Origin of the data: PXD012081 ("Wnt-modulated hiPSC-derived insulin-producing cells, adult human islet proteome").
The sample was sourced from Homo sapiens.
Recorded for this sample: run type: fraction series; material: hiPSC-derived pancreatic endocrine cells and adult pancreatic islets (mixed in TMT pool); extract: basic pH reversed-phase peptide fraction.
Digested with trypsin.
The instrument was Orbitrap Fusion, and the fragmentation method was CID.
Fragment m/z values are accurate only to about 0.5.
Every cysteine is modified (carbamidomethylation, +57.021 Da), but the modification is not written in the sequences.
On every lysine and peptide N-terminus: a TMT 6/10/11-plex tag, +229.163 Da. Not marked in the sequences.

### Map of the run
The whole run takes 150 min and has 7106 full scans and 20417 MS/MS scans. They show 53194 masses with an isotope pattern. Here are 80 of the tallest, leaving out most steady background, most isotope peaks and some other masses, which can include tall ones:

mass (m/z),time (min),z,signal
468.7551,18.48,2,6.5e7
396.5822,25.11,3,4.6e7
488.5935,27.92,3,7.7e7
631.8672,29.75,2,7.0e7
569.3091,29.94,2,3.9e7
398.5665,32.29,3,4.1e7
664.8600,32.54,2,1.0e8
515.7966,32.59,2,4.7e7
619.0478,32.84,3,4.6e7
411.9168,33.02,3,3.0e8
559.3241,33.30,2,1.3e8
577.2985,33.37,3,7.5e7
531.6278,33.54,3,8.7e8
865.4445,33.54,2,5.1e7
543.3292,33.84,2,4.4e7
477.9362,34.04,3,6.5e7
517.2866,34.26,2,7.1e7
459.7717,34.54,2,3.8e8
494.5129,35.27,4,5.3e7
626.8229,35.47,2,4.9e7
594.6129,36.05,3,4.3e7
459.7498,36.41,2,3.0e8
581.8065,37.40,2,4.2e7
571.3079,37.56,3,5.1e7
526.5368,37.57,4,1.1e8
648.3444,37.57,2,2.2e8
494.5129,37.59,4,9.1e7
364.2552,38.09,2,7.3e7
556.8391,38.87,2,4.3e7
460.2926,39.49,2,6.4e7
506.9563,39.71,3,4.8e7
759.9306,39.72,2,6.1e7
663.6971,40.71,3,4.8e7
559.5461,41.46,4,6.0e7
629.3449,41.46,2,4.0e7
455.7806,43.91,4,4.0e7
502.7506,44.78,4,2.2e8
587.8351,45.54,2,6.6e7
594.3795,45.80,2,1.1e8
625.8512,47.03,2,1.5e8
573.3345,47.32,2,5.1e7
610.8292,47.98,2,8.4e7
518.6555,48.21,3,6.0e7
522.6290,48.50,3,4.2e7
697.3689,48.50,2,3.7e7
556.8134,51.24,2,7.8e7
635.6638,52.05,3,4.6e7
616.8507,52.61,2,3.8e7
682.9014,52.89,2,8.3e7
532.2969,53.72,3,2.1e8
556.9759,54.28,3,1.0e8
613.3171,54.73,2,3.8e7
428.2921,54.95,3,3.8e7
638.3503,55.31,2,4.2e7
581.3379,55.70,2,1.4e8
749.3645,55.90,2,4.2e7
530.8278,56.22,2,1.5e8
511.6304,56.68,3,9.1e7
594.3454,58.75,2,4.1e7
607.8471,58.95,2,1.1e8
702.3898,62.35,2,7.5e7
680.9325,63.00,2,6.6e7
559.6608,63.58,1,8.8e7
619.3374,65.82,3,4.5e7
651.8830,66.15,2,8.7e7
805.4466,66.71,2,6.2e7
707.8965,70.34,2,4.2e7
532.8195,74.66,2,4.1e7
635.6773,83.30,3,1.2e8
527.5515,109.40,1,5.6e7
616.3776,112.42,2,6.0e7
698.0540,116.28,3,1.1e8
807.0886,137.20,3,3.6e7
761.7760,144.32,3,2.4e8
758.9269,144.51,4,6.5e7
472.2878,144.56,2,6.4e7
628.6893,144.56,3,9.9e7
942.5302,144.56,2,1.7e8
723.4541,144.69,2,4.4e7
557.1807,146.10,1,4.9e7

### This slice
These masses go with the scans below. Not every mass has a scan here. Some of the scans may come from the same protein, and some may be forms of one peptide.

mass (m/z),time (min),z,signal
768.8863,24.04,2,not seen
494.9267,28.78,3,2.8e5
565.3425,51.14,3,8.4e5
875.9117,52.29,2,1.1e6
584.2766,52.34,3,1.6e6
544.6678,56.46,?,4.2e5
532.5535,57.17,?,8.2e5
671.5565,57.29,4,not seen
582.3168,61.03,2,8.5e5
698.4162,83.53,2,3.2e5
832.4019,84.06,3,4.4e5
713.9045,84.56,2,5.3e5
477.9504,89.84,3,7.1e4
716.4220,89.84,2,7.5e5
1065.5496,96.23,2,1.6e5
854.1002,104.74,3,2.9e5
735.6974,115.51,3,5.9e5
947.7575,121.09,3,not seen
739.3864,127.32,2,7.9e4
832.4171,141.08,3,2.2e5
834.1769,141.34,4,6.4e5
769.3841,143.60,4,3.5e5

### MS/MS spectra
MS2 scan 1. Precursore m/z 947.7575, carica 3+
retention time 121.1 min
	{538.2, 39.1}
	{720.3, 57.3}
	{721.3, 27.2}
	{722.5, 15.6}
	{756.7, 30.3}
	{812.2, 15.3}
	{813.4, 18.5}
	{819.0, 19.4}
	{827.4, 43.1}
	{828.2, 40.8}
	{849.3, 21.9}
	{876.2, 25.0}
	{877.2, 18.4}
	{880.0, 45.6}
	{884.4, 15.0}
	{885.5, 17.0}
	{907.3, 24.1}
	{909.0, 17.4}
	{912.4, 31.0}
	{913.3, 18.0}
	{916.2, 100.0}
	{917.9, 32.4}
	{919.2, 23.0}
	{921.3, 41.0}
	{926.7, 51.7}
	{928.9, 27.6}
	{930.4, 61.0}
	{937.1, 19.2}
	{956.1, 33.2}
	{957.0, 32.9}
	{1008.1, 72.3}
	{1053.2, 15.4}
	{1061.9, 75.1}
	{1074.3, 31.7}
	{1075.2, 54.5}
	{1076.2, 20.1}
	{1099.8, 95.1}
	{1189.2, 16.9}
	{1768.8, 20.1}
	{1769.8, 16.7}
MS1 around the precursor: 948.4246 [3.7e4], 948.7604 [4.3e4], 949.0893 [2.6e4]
Peak annotations: 720.3 [y6] | 819.0 [y7] | 876.2 [y8] | 1074.3 [y10] | 956.1 [b5] | 1053.2 [b6] | 827.4 [b11^2] | 884.4 [b12^2] | 1061.9 [b16^2] | 721.3 [y6 13C]
Top candidate: YECNCPPDFQLNPTGVGCVDNR
Match confidence: 90%
Protein: Fibrillin-2 (FBN2, P35556)

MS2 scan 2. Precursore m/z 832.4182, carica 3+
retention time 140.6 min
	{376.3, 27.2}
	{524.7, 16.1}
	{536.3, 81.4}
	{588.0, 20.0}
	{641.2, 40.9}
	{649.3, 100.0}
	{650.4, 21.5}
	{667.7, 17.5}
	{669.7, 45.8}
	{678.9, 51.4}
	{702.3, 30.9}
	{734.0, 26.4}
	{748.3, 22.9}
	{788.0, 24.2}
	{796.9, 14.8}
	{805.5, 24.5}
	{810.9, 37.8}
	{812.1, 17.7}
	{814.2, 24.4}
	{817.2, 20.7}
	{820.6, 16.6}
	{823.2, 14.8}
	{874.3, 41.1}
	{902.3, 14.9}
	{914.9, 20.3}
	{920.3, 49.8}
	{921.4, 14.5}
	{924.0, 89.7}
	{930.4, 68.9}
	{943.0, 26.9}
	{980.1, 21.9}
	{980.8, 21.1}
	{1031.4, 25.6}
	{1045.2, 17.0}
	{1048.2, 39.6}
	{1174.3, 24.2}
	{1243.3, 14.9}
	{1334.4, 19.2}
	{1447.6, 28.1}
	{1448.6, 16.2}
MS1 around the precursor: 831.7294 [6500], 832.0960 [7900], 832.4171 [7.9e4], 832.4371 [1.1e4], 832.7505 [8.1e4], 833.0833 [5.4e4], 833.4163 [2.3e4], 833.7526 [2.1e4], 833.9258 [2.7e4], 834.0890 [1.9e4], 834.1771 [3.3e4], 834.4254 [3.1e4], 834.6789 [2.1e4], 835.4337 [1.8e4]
Peak annotations: 376.3 [y1] | 536.3 [y2] | 649.3 [y3] | 748.3 [y4] | 805.5 [y5] | 920.3 [y6] | 1048.2 [y7] | 524.7 [y7^2] | 702.3 [b4] | 817.2 [b5] | 930.4 [b6] | 1174.3 [b8] | 588.0 [b8^2] | 1334.4 [b9] | 667.7 [b9^2] | 1447.6 [b10] | 874.3 [b13^2] | 924.0 [b14^2] | 1031.4 [y7-NH3] | 914.9 [b14-H2O^2] | 650.4 [y3 13C] | 921.4 [y6 13C] | 1448.6 [b10 13C]
Top candidate: QACIDIDECIQN(deam)GVLCK
Match confidence: 98%
Protein: Fibrillin-2 (FBN2, P35556)

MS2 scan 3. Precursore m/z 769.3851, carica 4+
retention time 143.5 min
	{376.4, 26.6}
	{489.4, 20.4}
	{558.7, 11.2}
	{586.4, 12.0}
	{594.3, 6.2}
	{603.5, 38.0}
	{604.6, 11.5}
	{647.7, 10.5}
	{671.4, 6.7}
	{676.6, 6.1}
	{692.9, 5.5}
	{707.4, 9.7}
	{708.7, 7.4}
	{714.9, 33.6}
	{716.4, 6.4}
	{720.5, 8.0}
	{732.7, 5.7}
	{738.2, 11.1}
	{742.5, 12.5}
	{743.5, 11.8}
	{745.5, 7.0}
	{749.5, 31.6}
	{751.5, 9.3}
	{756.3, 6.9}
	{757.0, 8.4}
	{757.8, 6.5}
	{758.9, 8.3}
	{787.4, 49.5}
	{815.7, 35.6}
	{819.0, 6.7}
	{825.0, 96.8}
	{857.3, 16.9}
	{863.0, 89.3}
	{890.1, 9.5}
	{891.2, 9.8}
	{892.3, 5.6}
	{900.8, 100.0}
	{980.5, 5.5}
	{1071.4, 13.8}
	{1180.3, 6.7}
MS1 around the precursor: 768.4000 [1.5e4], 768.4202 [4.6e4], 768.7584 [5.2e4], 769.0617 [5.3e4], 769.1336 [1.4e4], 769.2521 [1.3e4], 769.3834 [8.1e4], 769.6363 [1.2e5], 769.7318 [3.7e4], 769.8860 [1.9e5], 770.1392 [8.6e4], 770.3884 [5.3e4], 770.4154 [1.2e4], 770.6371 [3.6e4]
Peak annotations: 376.4 [y1] | 489.4 [y2] | 603.5 [y3] | 716.4 [y4] | 980.5 [y14^2] | 815.7 [b3] | 558.7 [b5^2] | 671.4 [b7^2] | 751.5 [b8^2] | 594.3 [b10^3] | 647.7 [b11^3] | 676.6 [b12^3] | 1071.4 [b13^2] | 714.9 [b13^3] | 1180.3 [b15^2] | 863.0 [b17^3] | 900.8 [b18^3] | 586.4 [y3-NH3] | 787.4 [y11^2 or b15^3] | 825.0 [b9^2 or b16^3] | 604.6 [y3 13C]
Top candidate: DKLYHPECFMCSDCGLNLK
Match confidence: 99%
Protein: PDZ and LIM domain protein 4 (PDLIM4, P50479)

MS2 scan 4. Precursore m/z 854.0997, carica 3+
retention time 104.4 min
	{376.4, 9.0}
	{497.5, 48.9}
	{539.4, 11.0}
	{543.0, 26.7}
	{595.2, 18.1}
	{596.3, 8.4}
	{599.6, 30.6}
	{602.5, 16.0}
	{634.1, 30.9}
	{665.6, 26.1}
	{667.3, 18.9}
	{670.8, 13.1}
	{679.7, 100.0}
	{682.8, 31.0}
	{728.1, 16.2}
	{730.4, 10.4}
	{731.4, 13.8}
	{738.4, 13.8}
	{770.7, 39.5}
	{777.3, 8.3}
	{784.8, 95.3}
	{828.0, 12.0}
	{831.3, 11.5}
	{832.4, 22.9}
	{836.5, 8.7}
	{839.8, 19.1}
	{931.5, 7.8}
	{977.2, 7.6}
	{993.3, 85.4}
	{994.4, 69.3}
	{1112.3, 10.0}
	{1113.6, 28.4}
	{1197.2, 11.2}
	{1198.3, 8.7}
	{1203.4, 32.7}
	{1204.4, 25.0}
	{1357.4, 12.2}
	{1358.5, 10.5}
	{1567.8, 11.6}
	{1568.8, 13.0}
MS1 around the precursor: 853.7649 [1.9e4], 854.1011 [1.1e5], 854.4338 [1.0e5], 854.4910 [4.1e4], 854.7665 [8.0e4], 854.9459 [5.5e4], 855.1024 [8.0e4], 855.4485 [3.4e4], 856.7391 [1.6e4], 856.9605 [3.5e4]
Peak annotations: 376.4 [y1] | 539.4 [y2] | 738.4 [y4] | 993.3 [y7] | 497.5 [y7^2] | 1203.4 [y9] | 602.5 [y9^2] | 682.8 [y10^2] | 543.0 [b7^2] | 599.6 [b8^2] | 1357.4 [b9] | 679.7 [b9^2] | 728.1 [b10^2] | 1567.8 [b11] | 784.8 [b11^2] | 777.3 [b5-H2O] | 667.3 [y3 or b4] | 730.4 [y11-NH3^2 or y11-H2O^2] | 1204.4 [y9 13C] | 1358.5 [b9 13C] | 1568.8 [b11 13C]
Top candidate: GWGHQCELCPLPGTAQYK
Match confidence: 99%
Protein: Fibrillin-2 (FBN2, P35556)

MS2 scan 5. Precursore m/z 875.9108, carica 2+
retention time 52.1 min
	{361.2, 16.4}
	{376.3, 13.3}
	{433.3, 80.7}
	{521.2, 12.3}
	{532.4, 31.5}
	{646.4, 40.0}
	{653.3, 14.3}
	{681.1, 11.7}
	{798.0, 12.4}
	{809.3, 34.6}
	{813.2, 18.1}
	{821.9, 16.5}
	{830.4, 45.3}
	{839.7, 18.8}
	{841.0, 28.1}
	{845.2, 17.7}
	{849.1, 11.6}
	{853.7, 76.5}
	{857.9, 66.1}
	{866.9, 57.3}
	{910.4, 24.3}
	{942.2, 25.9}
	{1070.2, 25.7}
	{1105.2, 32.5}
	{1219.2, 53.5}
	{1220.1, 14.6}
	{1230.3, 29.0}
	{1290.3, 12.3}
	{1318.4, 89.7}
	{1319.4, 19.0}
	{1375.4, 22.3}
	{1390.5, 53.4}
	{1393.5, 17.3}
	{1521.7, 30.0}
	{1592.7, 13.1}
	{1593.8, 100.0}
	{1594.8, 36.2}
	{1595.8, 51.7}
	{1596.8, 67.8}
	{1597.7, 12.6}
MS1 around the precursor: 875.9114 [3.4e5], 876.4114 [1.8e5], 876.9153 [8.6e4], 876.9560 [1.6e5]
Peak annotations: 376.3 [y1] | 433.3 [y2] | 532.4 [y3] | 646.4 [y4] | 809.3 [y5] | 910.4 [y6] | 1070.2 [y7] | 1230.3 [y8] | 1390.5 [y9] | 361.2 [b1] | 521.2 [b2] | 681.1 [b3] | 841.0 [b4] | 942.2 [b5] | 1105.2 [b6] | 1219.2 [b7] | 1318.4 [b8] | 1375.4 [b9] | 653.3 [a3] | 813.2 [a4] | 866.9 [prec-H2O^2] | 1220.1 [b7 13C] | 1319.4 [b8 13C]
Top candidate: MCCCTYNVGK
Match confidence: 99%
Protein: Fibrillin-2 (FBN2, P35556)

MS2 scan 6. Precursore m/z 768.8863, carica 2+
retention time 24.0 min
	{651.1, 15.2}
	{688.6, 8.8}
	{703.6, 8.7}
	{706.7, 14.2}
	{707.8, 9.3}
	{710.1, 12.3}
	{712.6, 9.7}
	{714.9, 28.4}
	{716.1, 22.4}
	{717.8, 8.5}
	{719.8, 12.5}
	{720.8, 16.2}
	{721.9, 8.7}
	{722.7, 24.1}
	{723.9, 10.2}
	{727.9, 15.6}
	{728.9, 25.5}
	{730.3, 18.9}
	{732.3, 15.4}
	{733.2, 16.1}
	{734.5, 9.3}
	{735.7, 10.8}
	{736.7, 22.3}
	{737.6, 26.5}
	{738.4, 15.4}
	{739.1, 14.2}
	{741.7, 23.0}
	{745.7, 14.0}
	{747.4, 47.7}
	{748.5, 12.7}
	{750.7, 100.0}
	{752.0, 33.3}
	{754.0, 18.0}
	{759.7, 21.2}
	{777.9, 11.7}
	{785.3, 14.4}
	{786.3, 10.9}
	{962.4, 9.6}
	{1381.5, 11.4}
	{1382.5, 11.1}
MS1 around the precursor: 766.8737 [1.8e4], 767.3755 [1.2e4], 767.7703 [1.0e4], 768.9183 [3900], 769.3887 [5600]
Peak annotations: 785.3 [y7] | 651.1 [b4] | 752.0 [b5] | 962.4 [b7] | 759.7 [prec-H2O^2]
Top candidate: SSCSTPLSQANR
Match confidence: 90%
Protein: Eukaryotic translation initiation factor 4E transporter (EIF4ENIF1, Q9NRA8)

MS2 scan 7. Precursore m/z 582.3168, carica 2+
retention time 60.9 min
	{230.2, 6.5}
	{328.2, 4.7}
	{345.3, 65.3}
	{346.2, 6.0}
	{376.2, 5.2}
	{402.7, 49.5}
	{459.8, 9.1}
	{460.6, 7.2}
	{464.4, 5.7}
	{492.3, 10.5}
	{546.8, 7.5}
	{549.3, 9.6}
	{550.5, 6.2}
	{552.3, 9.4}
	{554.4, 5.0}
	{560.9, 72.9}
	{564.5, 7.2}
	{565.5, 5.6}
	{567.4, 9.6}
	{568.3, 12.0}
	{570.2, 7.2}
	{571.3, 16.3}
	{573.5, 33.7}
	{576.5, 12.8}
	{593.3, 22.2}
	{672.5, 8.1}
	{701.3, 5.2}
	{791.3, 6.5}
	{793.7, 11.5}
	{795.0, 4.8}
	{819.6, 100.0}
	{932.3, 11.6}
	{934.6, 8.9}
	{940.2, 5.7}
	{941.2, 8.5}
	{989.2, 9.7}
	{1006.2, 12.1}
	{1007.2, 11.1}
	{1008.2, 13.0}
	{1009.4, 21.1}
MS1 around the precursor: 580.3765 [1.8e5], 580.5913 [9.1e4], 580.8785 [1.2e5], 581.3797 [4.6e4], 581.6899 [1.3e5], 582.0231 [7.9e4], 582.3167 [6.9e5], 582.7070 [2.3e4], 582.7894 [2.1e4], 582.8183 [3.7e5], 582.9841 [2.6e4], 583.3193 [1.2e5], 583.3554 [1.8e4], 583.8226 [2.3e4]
Peak annotations: 571.3 [y5] | 672.5 [y6] | 819.6 [y7] | 492.3 [b2] | 593.3 [b3] | 932.3 [b6] | 328.2 [y3-NH3] | 554.4 [y5-NH3] | 464.4 [a2] | 345.3 [y3 or b1] | 573.5 [prec-H2O^2]
Top candidate: DFTPELGR
Match confidence: 99%
Protein: Gem-associated protein 2 (GEMIN2, O14893)

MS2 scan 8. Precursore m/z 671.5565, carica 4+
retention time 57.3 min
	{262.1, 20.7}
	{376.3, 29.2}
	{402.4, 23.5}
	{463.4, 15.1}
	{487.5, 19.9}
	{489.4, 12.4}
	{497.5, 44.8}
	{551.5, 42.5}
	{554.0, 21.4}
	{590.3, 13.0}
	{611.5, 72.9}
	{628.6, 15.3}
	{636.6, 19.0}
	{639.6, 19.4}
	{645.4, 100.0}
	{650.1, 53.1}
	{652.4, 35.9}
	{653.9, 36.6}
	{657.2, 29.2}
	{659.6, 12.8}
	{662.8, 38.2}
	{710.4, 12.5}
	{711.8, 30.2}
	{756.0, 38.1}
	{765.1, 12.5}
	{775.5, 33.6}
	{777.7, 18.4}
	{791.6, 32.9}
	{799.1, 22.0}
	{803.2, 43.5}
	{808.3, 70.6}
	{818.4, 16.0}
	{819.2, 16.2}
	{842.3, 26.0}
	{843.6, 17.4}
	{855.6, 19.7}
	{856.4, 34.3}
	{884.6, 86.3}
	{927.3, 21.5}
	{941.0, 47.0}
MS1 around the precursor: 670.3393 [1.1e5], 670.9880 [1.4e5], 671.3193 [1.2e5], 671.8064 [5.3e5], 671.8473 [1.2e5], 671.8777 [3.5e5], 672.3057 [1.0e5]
Peak annotations: 262.1 [y2] | 803.2 [y6] | 402.4 [y6^2] | 487.5 [y8^2] | 497.5 [b4^2] | 554.0 [b5^2] | 611.5 [b6^2] | 756.0 [b8^2] | 791.6 [b9^2] | 856.4 [b10^2] | 884.6 [b11^2] | 941.0 [b12^2] | 711.8 [b14^3] | 765.1 [b15^3] | 808.3 [b16^3] | 551.5 [y9^2 or y4]
Top candidate: MCKDLDECAEGLHDCESR
Match confidence: 99%
Protein: Fibrillin-2 (FBN2, P35556)

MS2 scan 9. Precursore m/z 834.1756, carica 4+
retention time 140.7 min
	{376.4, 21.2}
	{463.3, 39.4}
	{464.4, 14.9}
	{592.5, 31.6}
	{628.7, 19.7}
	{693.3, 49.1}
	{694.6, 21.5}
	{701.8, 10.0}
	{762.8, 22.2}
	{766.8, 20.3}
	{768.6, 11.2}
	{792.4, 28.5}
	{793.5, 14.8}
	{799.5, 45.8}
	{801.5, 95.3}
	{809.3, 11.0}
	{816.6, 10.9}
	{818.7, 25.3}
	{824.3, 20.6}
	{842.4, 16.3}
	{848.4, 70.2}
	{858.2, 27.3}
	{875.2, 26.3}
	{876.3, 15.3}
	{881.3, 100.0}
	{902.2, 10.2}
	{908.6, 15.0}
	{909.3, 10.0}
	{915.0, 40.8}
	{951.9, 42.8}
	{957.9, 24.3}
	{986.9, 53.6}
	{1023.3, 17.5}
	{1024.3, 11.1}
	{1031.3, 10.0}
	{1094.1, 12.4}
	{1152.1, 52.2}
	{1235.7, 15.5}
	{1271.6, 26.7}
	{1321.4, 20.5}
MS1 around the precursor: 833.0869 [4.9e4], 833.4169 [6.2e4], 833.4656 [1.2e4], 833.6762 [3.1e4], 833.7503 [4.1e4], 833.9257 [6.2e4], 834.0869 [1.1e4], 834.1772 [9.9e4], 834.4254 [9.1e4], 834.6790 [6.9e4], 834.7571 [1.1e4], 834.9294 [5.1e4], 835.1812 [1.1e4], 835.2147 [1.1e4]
Peak annotations: 376.4 [y1] | 463.3 [y2] | 592.5 [y3] | 693.3 [y4] | 792.4 [y5] | 902.2 [y13^2] | 1031.3 [y15^2] | 1152.1 [b16^2] | 1271.6 [b19^2] | 1321.4 [b20^2] | 464.4 [y2 13C] | 793.5 [y5 13C]
Top candidate: GEVTEMFSYEESN(deam)PKDPAAVTESK
Match confidence: 35%
Other possibilities: GEVTEMFSYEESNPKDPAAVTESK via the M+1 peak (prob. 20%)
The 1 Da shift has two readings: isotope or deamidation.
Protein: Signal peptide peptidase (HM13, Q8TCT9), if the peptide is right

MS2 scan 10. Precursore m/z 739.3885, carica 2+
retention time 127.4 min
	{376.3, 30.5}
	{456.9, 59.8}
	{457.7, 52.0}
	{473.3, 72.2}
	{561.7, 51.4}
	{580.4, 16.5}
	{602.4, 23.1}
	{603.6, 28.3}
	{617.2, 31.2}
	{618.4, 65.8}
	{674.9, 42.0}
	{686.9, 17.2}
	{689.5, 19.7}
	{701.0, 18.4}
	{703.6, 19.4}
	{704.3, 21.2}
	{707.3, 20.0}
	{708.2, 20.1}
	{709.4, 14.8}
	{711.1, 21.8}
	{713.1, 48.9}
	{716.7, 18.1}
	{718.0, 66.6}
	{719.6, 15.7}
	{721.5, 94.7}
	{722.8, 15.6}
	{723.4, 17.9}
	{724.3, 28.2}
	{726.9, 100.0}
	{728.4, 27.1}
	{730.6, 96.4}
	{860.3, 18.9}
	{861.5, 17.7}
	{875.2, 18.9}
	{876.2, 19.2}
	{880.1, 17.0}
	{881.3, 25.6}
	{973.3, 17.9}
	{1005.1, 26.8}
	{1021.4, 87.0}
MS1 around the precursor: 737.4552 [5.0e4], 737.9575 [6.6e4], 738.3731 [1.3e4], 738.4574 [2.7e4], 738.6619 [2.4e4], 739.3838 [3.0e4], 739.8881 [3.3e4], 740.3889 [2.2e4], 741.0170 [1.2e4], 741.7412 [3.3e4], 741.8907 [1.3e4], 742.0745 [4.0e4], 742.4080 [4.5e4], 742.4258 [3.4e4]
Peak annotations: 618.4 [y5] | 689.5 [y6] | 603.6 [b3] | 730.6 [prec-H2O^2]
Top candidate: MLEWAISENR
Match confidence: 90%
Protein: Neurobeachin-like protein 1 (NBEAL1, Q6ZS30)

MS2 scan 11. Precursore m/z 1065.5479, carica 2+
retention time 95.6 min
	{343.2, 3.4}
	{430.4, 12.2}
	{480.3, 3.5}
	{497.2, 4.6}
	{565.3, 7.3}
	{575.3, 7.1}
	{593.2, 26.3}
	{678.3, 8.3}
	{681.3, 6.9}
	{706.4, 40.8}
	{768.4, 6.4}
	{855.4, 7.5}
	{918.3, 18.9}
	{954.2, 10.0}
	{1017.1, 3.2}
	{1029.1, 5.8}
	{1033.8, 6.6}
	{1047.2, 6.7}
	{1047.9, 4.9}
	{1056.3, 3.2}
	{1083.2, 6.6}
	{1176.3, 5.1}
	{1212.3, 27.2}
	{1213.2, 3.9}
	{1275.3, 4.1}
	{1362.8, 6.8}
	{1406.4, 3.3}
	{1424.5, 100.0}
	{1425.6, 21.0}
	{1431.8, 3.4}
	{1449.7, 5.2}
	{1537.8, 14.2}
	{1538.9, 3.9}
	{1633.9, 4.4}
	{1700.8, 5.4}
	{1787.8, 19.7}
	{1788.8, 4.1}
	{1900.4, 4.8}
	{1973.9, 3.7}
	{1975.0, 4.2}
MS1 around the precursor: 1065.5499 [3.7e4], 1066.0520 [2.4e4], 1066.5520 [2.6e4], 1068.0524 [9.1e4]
Peak annotations: 497.2 [y4] | 681.3 [y6] | 768.4 [y7] | 855.4 [y8] | 954.2 [y9] | 1212.3 [y11] | 1424.5 [y13] | 1537.8 [y14] | 1700.8 [y15] | 1787.8 [y16] | 343.2 [b1] | 430.4 [b2] | 593.2 [b3] | 706.4 [b4] | 918.3 [b6] | 1362.8 [b10] | 1449.7 [b11] | 1633.9 [b13] | 480.3 [y4-NH3] | 1406.4 [y13-H2O] | 575.3 [b3-H2O] | 1431.8 [b11-H2O] | 565.3 [a3] | 678.3 [a4] | 1213.2 [y11 13C] | 1425.6 [y13 13C] | 1538.9 [y14 13C] | 1788.8 [y16 13C]
Top candidate: ISYIPDEEVSSPSPPQR
Match confidence: 99%
Protein: Insulin-like growth factor 2 mRNA-binding protein 2 (IGF2BP2, Q9Y6M1)

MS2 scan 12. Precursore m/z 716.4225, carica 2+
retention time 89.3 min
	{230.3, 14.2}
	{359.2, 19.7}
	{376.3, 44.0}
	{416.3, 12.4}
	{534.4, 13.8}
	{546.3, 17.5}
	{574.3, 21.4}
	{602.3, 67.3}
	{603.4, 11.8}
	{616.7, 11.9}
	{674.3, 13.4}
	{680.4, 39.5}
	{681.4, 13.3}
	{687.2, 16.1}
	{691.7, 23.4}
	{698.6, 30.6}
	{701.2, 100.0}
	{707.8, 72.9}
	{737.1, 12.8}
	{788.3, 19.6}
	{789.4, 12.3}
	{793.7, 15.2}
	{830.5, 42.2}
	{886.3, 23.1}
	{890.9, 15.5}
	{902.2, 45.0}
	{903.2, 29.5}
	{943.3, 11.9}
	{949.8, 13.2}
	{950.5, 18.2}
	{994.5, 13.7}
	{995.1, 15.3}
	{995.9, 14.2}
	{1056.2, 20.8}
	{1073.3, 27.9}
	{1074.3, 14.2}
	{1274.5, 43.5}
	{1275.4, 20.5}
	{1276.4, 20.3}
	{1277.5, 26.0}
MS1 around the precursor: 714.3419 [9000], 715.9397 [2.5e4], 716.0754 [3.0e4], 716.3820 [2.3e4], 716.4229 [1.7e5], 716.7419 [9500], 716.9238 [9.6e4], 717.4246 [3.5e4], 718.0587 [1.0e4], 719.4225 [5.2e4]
Peak annotations: 376.3 [y1] | 546.3 [y3] | 830.5 [y6] | 359.2 [b1] | 416.3 [b2] | 602.3 [b3] | 886.3 [b6] | 574.3 [a3] | 707.8 [prec-H2O^2] | 603.4 [b3 13C]
Top candidate: EGWIGNGIK
Match confidence: 98%
Protein: Fibrillin-2 (FBN2, P35556)

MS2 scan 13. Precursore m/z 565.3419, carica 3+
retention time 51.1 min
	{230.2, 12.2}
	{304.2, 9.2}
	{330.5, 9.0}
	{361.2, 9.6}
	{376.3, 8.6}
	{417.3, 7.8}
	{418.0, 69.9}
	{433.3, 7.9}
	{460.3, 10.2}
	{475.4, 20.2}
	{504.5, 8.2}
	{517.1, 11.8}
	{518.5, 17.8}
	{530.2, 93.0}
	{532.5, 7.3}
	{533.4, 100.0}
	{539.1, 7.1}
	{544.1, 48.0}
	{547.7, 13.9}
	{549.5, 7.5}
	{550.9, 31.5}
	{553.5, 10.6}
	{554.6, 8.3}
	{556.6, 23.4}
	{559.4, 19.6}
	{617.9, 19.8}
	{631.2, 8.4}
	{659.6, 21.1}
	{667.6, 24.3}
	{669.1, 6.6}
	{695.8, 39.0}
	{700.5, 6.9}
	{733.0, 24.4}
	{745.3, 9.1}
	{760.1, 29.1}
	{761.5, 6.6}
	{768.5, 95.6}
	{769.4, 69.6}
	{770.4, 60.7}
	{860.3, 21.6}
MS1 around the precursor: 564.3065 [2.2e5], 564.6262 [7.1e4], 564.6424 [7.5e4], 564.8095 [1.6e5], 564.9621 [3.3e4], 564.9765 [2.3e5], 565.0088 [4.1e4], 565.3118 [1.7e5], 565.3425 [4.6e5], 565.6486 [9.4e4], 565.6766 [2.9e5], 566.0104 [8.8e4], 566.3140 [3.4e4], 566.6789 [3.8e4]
Peak annotations: 376.3 [y1] | 418.0 [y3^2] | 475.4 [y4^2] | 617.9 [y7^2] | 667.6 [y8^2] | 361.2 [b1] | 460.3 [b2] | 559.4 [b3] | 745.3 [b5] | 860.3 [b6]
Top candidate: MVVGEDKTK
Match confidence: 99%
Protein: Phosphatidate cytidylyltransferase, mitochondrial (TAMM41, Q96BW9)

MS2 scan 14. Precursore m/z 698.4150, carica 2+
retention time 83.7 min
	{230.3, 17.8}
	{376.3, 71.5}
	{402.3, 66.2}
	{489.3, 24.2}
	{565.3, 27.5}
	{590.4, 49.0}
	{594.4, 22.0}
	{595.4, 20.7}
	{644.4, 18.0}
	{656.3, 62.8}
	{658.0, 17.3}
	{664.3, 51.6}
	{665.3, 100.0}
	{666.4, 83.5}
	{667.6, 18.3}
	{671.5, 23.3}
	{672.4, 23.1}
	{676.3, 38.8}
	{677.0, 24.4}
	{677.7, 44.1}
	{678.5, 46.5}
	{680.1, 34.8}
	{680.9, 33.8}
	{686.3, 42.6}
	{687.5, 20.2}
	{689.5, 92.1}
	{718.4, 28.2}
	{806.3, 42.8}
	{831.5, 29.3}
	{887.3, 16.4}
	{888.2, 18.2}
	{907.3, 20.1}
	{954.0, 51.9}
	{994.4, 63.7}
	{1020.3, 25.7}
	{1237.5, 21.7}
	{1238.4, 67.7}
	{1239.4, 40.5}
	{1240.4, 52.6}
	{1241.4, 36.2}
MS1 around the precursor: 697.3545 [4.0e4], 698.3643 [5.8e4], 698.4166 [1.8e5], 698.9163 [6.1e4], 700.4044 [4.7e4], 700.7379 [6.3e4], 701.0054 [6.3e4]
Peak annotations: 376.3 [y1] | 489.3 [y2] | 590.4 [y3] | 718.4 [y4] | 831.5 [y5] | 994.4 [y6] | 402.3 [b2] | 565.3 [b3] | 678.5 [b4] | 806.3 [b5] | 907.3 [b6] | 689.5 [prec-H2O^2]
Top candidate: GDYLQTLK
Match confidence: 99%
Protein: Protein tweety homolog 2 (TTYH2, Q9BSA4)

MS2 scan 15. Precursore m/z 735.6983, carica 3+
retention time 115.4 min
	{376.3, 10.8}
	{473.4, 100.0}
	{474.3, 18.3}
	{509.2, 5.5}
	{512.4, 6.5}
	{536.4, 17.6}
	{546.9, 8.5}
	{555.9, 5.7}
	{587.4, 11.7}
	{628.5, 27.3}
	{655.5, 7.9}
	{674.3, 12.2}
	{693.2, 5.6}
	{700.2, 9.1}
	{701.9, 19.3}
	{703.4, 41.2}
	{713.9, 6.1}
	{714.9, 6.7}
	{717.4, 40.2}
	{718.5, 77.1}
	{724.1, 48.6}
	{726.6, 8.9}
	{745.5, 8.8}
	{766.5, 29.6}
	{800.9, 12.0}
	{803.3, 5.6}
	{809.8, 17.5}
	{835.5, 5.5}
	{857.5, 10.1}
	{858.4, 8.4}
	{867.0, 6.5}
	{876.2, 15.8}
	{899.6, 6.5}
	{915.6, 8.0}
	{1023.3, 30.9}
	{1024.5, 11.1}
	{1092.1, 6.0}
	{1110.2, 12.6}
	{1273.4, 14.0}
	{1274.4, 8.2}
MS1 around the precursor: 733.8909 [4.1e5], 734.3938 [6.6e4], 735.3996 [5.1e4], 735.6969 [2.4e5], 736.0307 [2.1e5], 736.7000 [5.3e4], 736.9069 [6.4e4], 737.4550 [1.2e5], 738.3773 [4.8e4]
Peak annotations: 376.3 [y1] | 473.4 [y2] | 587.4 [y3] | 674.3 [y4] | 803.3 [y5] | 745.5 [b5] | 876.2 [b6] | 1023.3 [b7] | 512.4 [b7^2] | 1110.2 [b8] | 555.9 [b8^2] | 1273.4 [b9] | 701.9 [b10^2] | 766.5 [b11^2] | 809.8 [b12^2] | 867.0 [b13^2] | 915.6 [b14^2] | 546.9 [b8-H2O^2] | 628.5 [b9-H2O^2] | 800.9 [b12-H2O^2] | 717.4 [a5] | 474.3 [y2 13C] | 1024.5 [b7 13C] | 1274.4 [b9 13C]
Top candidate: GEVTEMFSYEESNPK
Match confidence: 99%
Protein: Signal peptide peptidase (HM13, Q8TCT9)

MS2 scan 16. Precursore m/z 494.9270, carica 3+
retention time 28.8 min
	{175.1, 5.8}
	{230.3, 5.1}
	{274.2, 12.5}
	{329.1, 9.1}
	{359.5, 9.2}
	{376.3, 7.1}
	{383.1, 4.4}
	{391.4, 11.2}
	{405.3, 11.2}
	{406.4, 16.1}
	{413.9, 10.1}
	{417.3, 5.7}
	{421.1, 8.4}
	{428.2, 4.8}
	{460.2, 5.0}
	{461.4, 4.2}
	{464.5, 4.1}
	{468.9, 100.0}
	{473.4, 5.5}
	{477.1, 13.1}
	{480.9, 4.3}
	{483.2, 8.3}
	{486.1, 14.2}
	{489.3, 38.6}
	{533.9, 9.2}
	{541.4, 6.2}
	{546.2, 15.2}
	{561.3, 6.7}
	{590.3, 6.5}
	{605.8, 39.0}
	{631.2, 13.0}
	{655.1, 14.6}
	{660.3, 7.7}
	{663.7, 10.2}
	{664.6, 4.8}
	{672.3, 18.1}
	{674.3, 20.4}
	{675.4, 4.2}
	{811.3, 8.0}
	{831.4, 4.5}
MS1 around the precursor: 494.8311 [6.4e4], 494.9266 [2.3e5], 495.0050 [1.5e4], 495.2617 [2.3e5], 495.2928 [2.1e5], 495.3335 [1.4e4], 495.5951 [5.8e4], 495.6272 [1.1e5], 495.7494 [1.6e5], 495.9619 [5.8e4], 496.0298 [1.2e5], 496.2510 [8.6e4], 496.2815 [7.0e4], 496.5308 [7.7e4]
Peak annotations: 175.1 [y1] | 417.3 [y3] | 546.2 [y4] | 674.3 [y5] | 811.3 [y6] | 406.4 [y6^2] | 672.3 [b3] | 405.3 [b4^2] | 468.9 [b5^2] | 533.9 [b6^2] | 590.3 [b7^2] | 655.1 [b8^2] | 460.2 [b5-H2O^2] | 675.4 [y5 13C]
Top candidate: QWQHQELER
Match confidence: 99%
Protein: Rho guanine nucleotide exchange factor 18 (ARHGEF18, Q6ZSZ5)

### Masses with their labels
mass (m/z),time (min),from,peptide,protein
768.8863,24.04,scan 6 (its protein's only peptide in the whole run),SSCSTPLSQANR,EIF4ENIF1 (rests on one peptide)
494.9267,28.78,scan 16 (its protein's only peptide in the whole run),QWQHQELER,ARHGEF18 (rests on one peptide)
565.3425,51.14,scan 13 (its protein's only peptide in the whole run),MVVGEDKTK,TAMM41 (rests on one peptide)
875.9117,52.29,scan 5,MCCCTYNVGK,FBN2
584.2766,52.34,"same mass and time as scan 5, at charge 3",MCCCTYNVGK,FBN2
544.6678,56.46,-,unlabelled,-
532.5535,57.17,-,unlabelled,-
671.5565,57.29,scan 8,MCKDLDECAEGLHDCESR,FBN2
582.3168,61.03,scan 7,DFTPELGR,GEMIN2
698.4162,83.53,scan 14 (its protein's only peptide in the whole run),GDYLQTLK,TTYH2 (rests on one peptide)
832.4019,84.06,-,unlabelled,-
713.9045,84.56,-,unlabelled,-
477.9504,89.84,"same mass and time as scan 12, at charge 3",EGWIGNGIK,FBN2
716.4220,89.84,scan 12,EGWIGNGIK,FBN2
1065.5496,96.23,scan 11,ISYIPDEEVSSPSPPQR,IGF2BP2
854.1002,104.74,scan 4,GWGHQCELCPLPGTAQYK,FBN2
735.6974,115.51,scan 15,GEVTEMFSYEESNPK,HM13
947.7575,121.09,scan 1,YECNCPPDFQLNPTGVGCVDNR,FBN2
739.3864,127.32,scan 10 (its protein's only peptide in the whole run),MLEWAISENR,NBEAL1 (rests on one peptide)
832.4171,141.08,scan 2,QACIDIDECIQN(deam)GVLCK,FBN2
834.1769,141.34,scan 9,GEVTEMFSYEESN(deam)PKDPAAVTESK (only a guess),"HM13, if the peptide is right"
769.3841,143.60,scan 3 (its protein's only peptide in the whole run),DKLYHPECFMCSDCGLNLK,PDLIM4 (rests on one peptide)

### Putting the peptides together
- Scans 1, 2, 4, 5, 8 and 12: 6 peptides of Fibrillin-2 (FBN2, P35556). These scans cover residues 571-587, 1397-1405, 1554-1575, 1761-1770, 2291-2308 and 2417-2434 of its 2912 residues.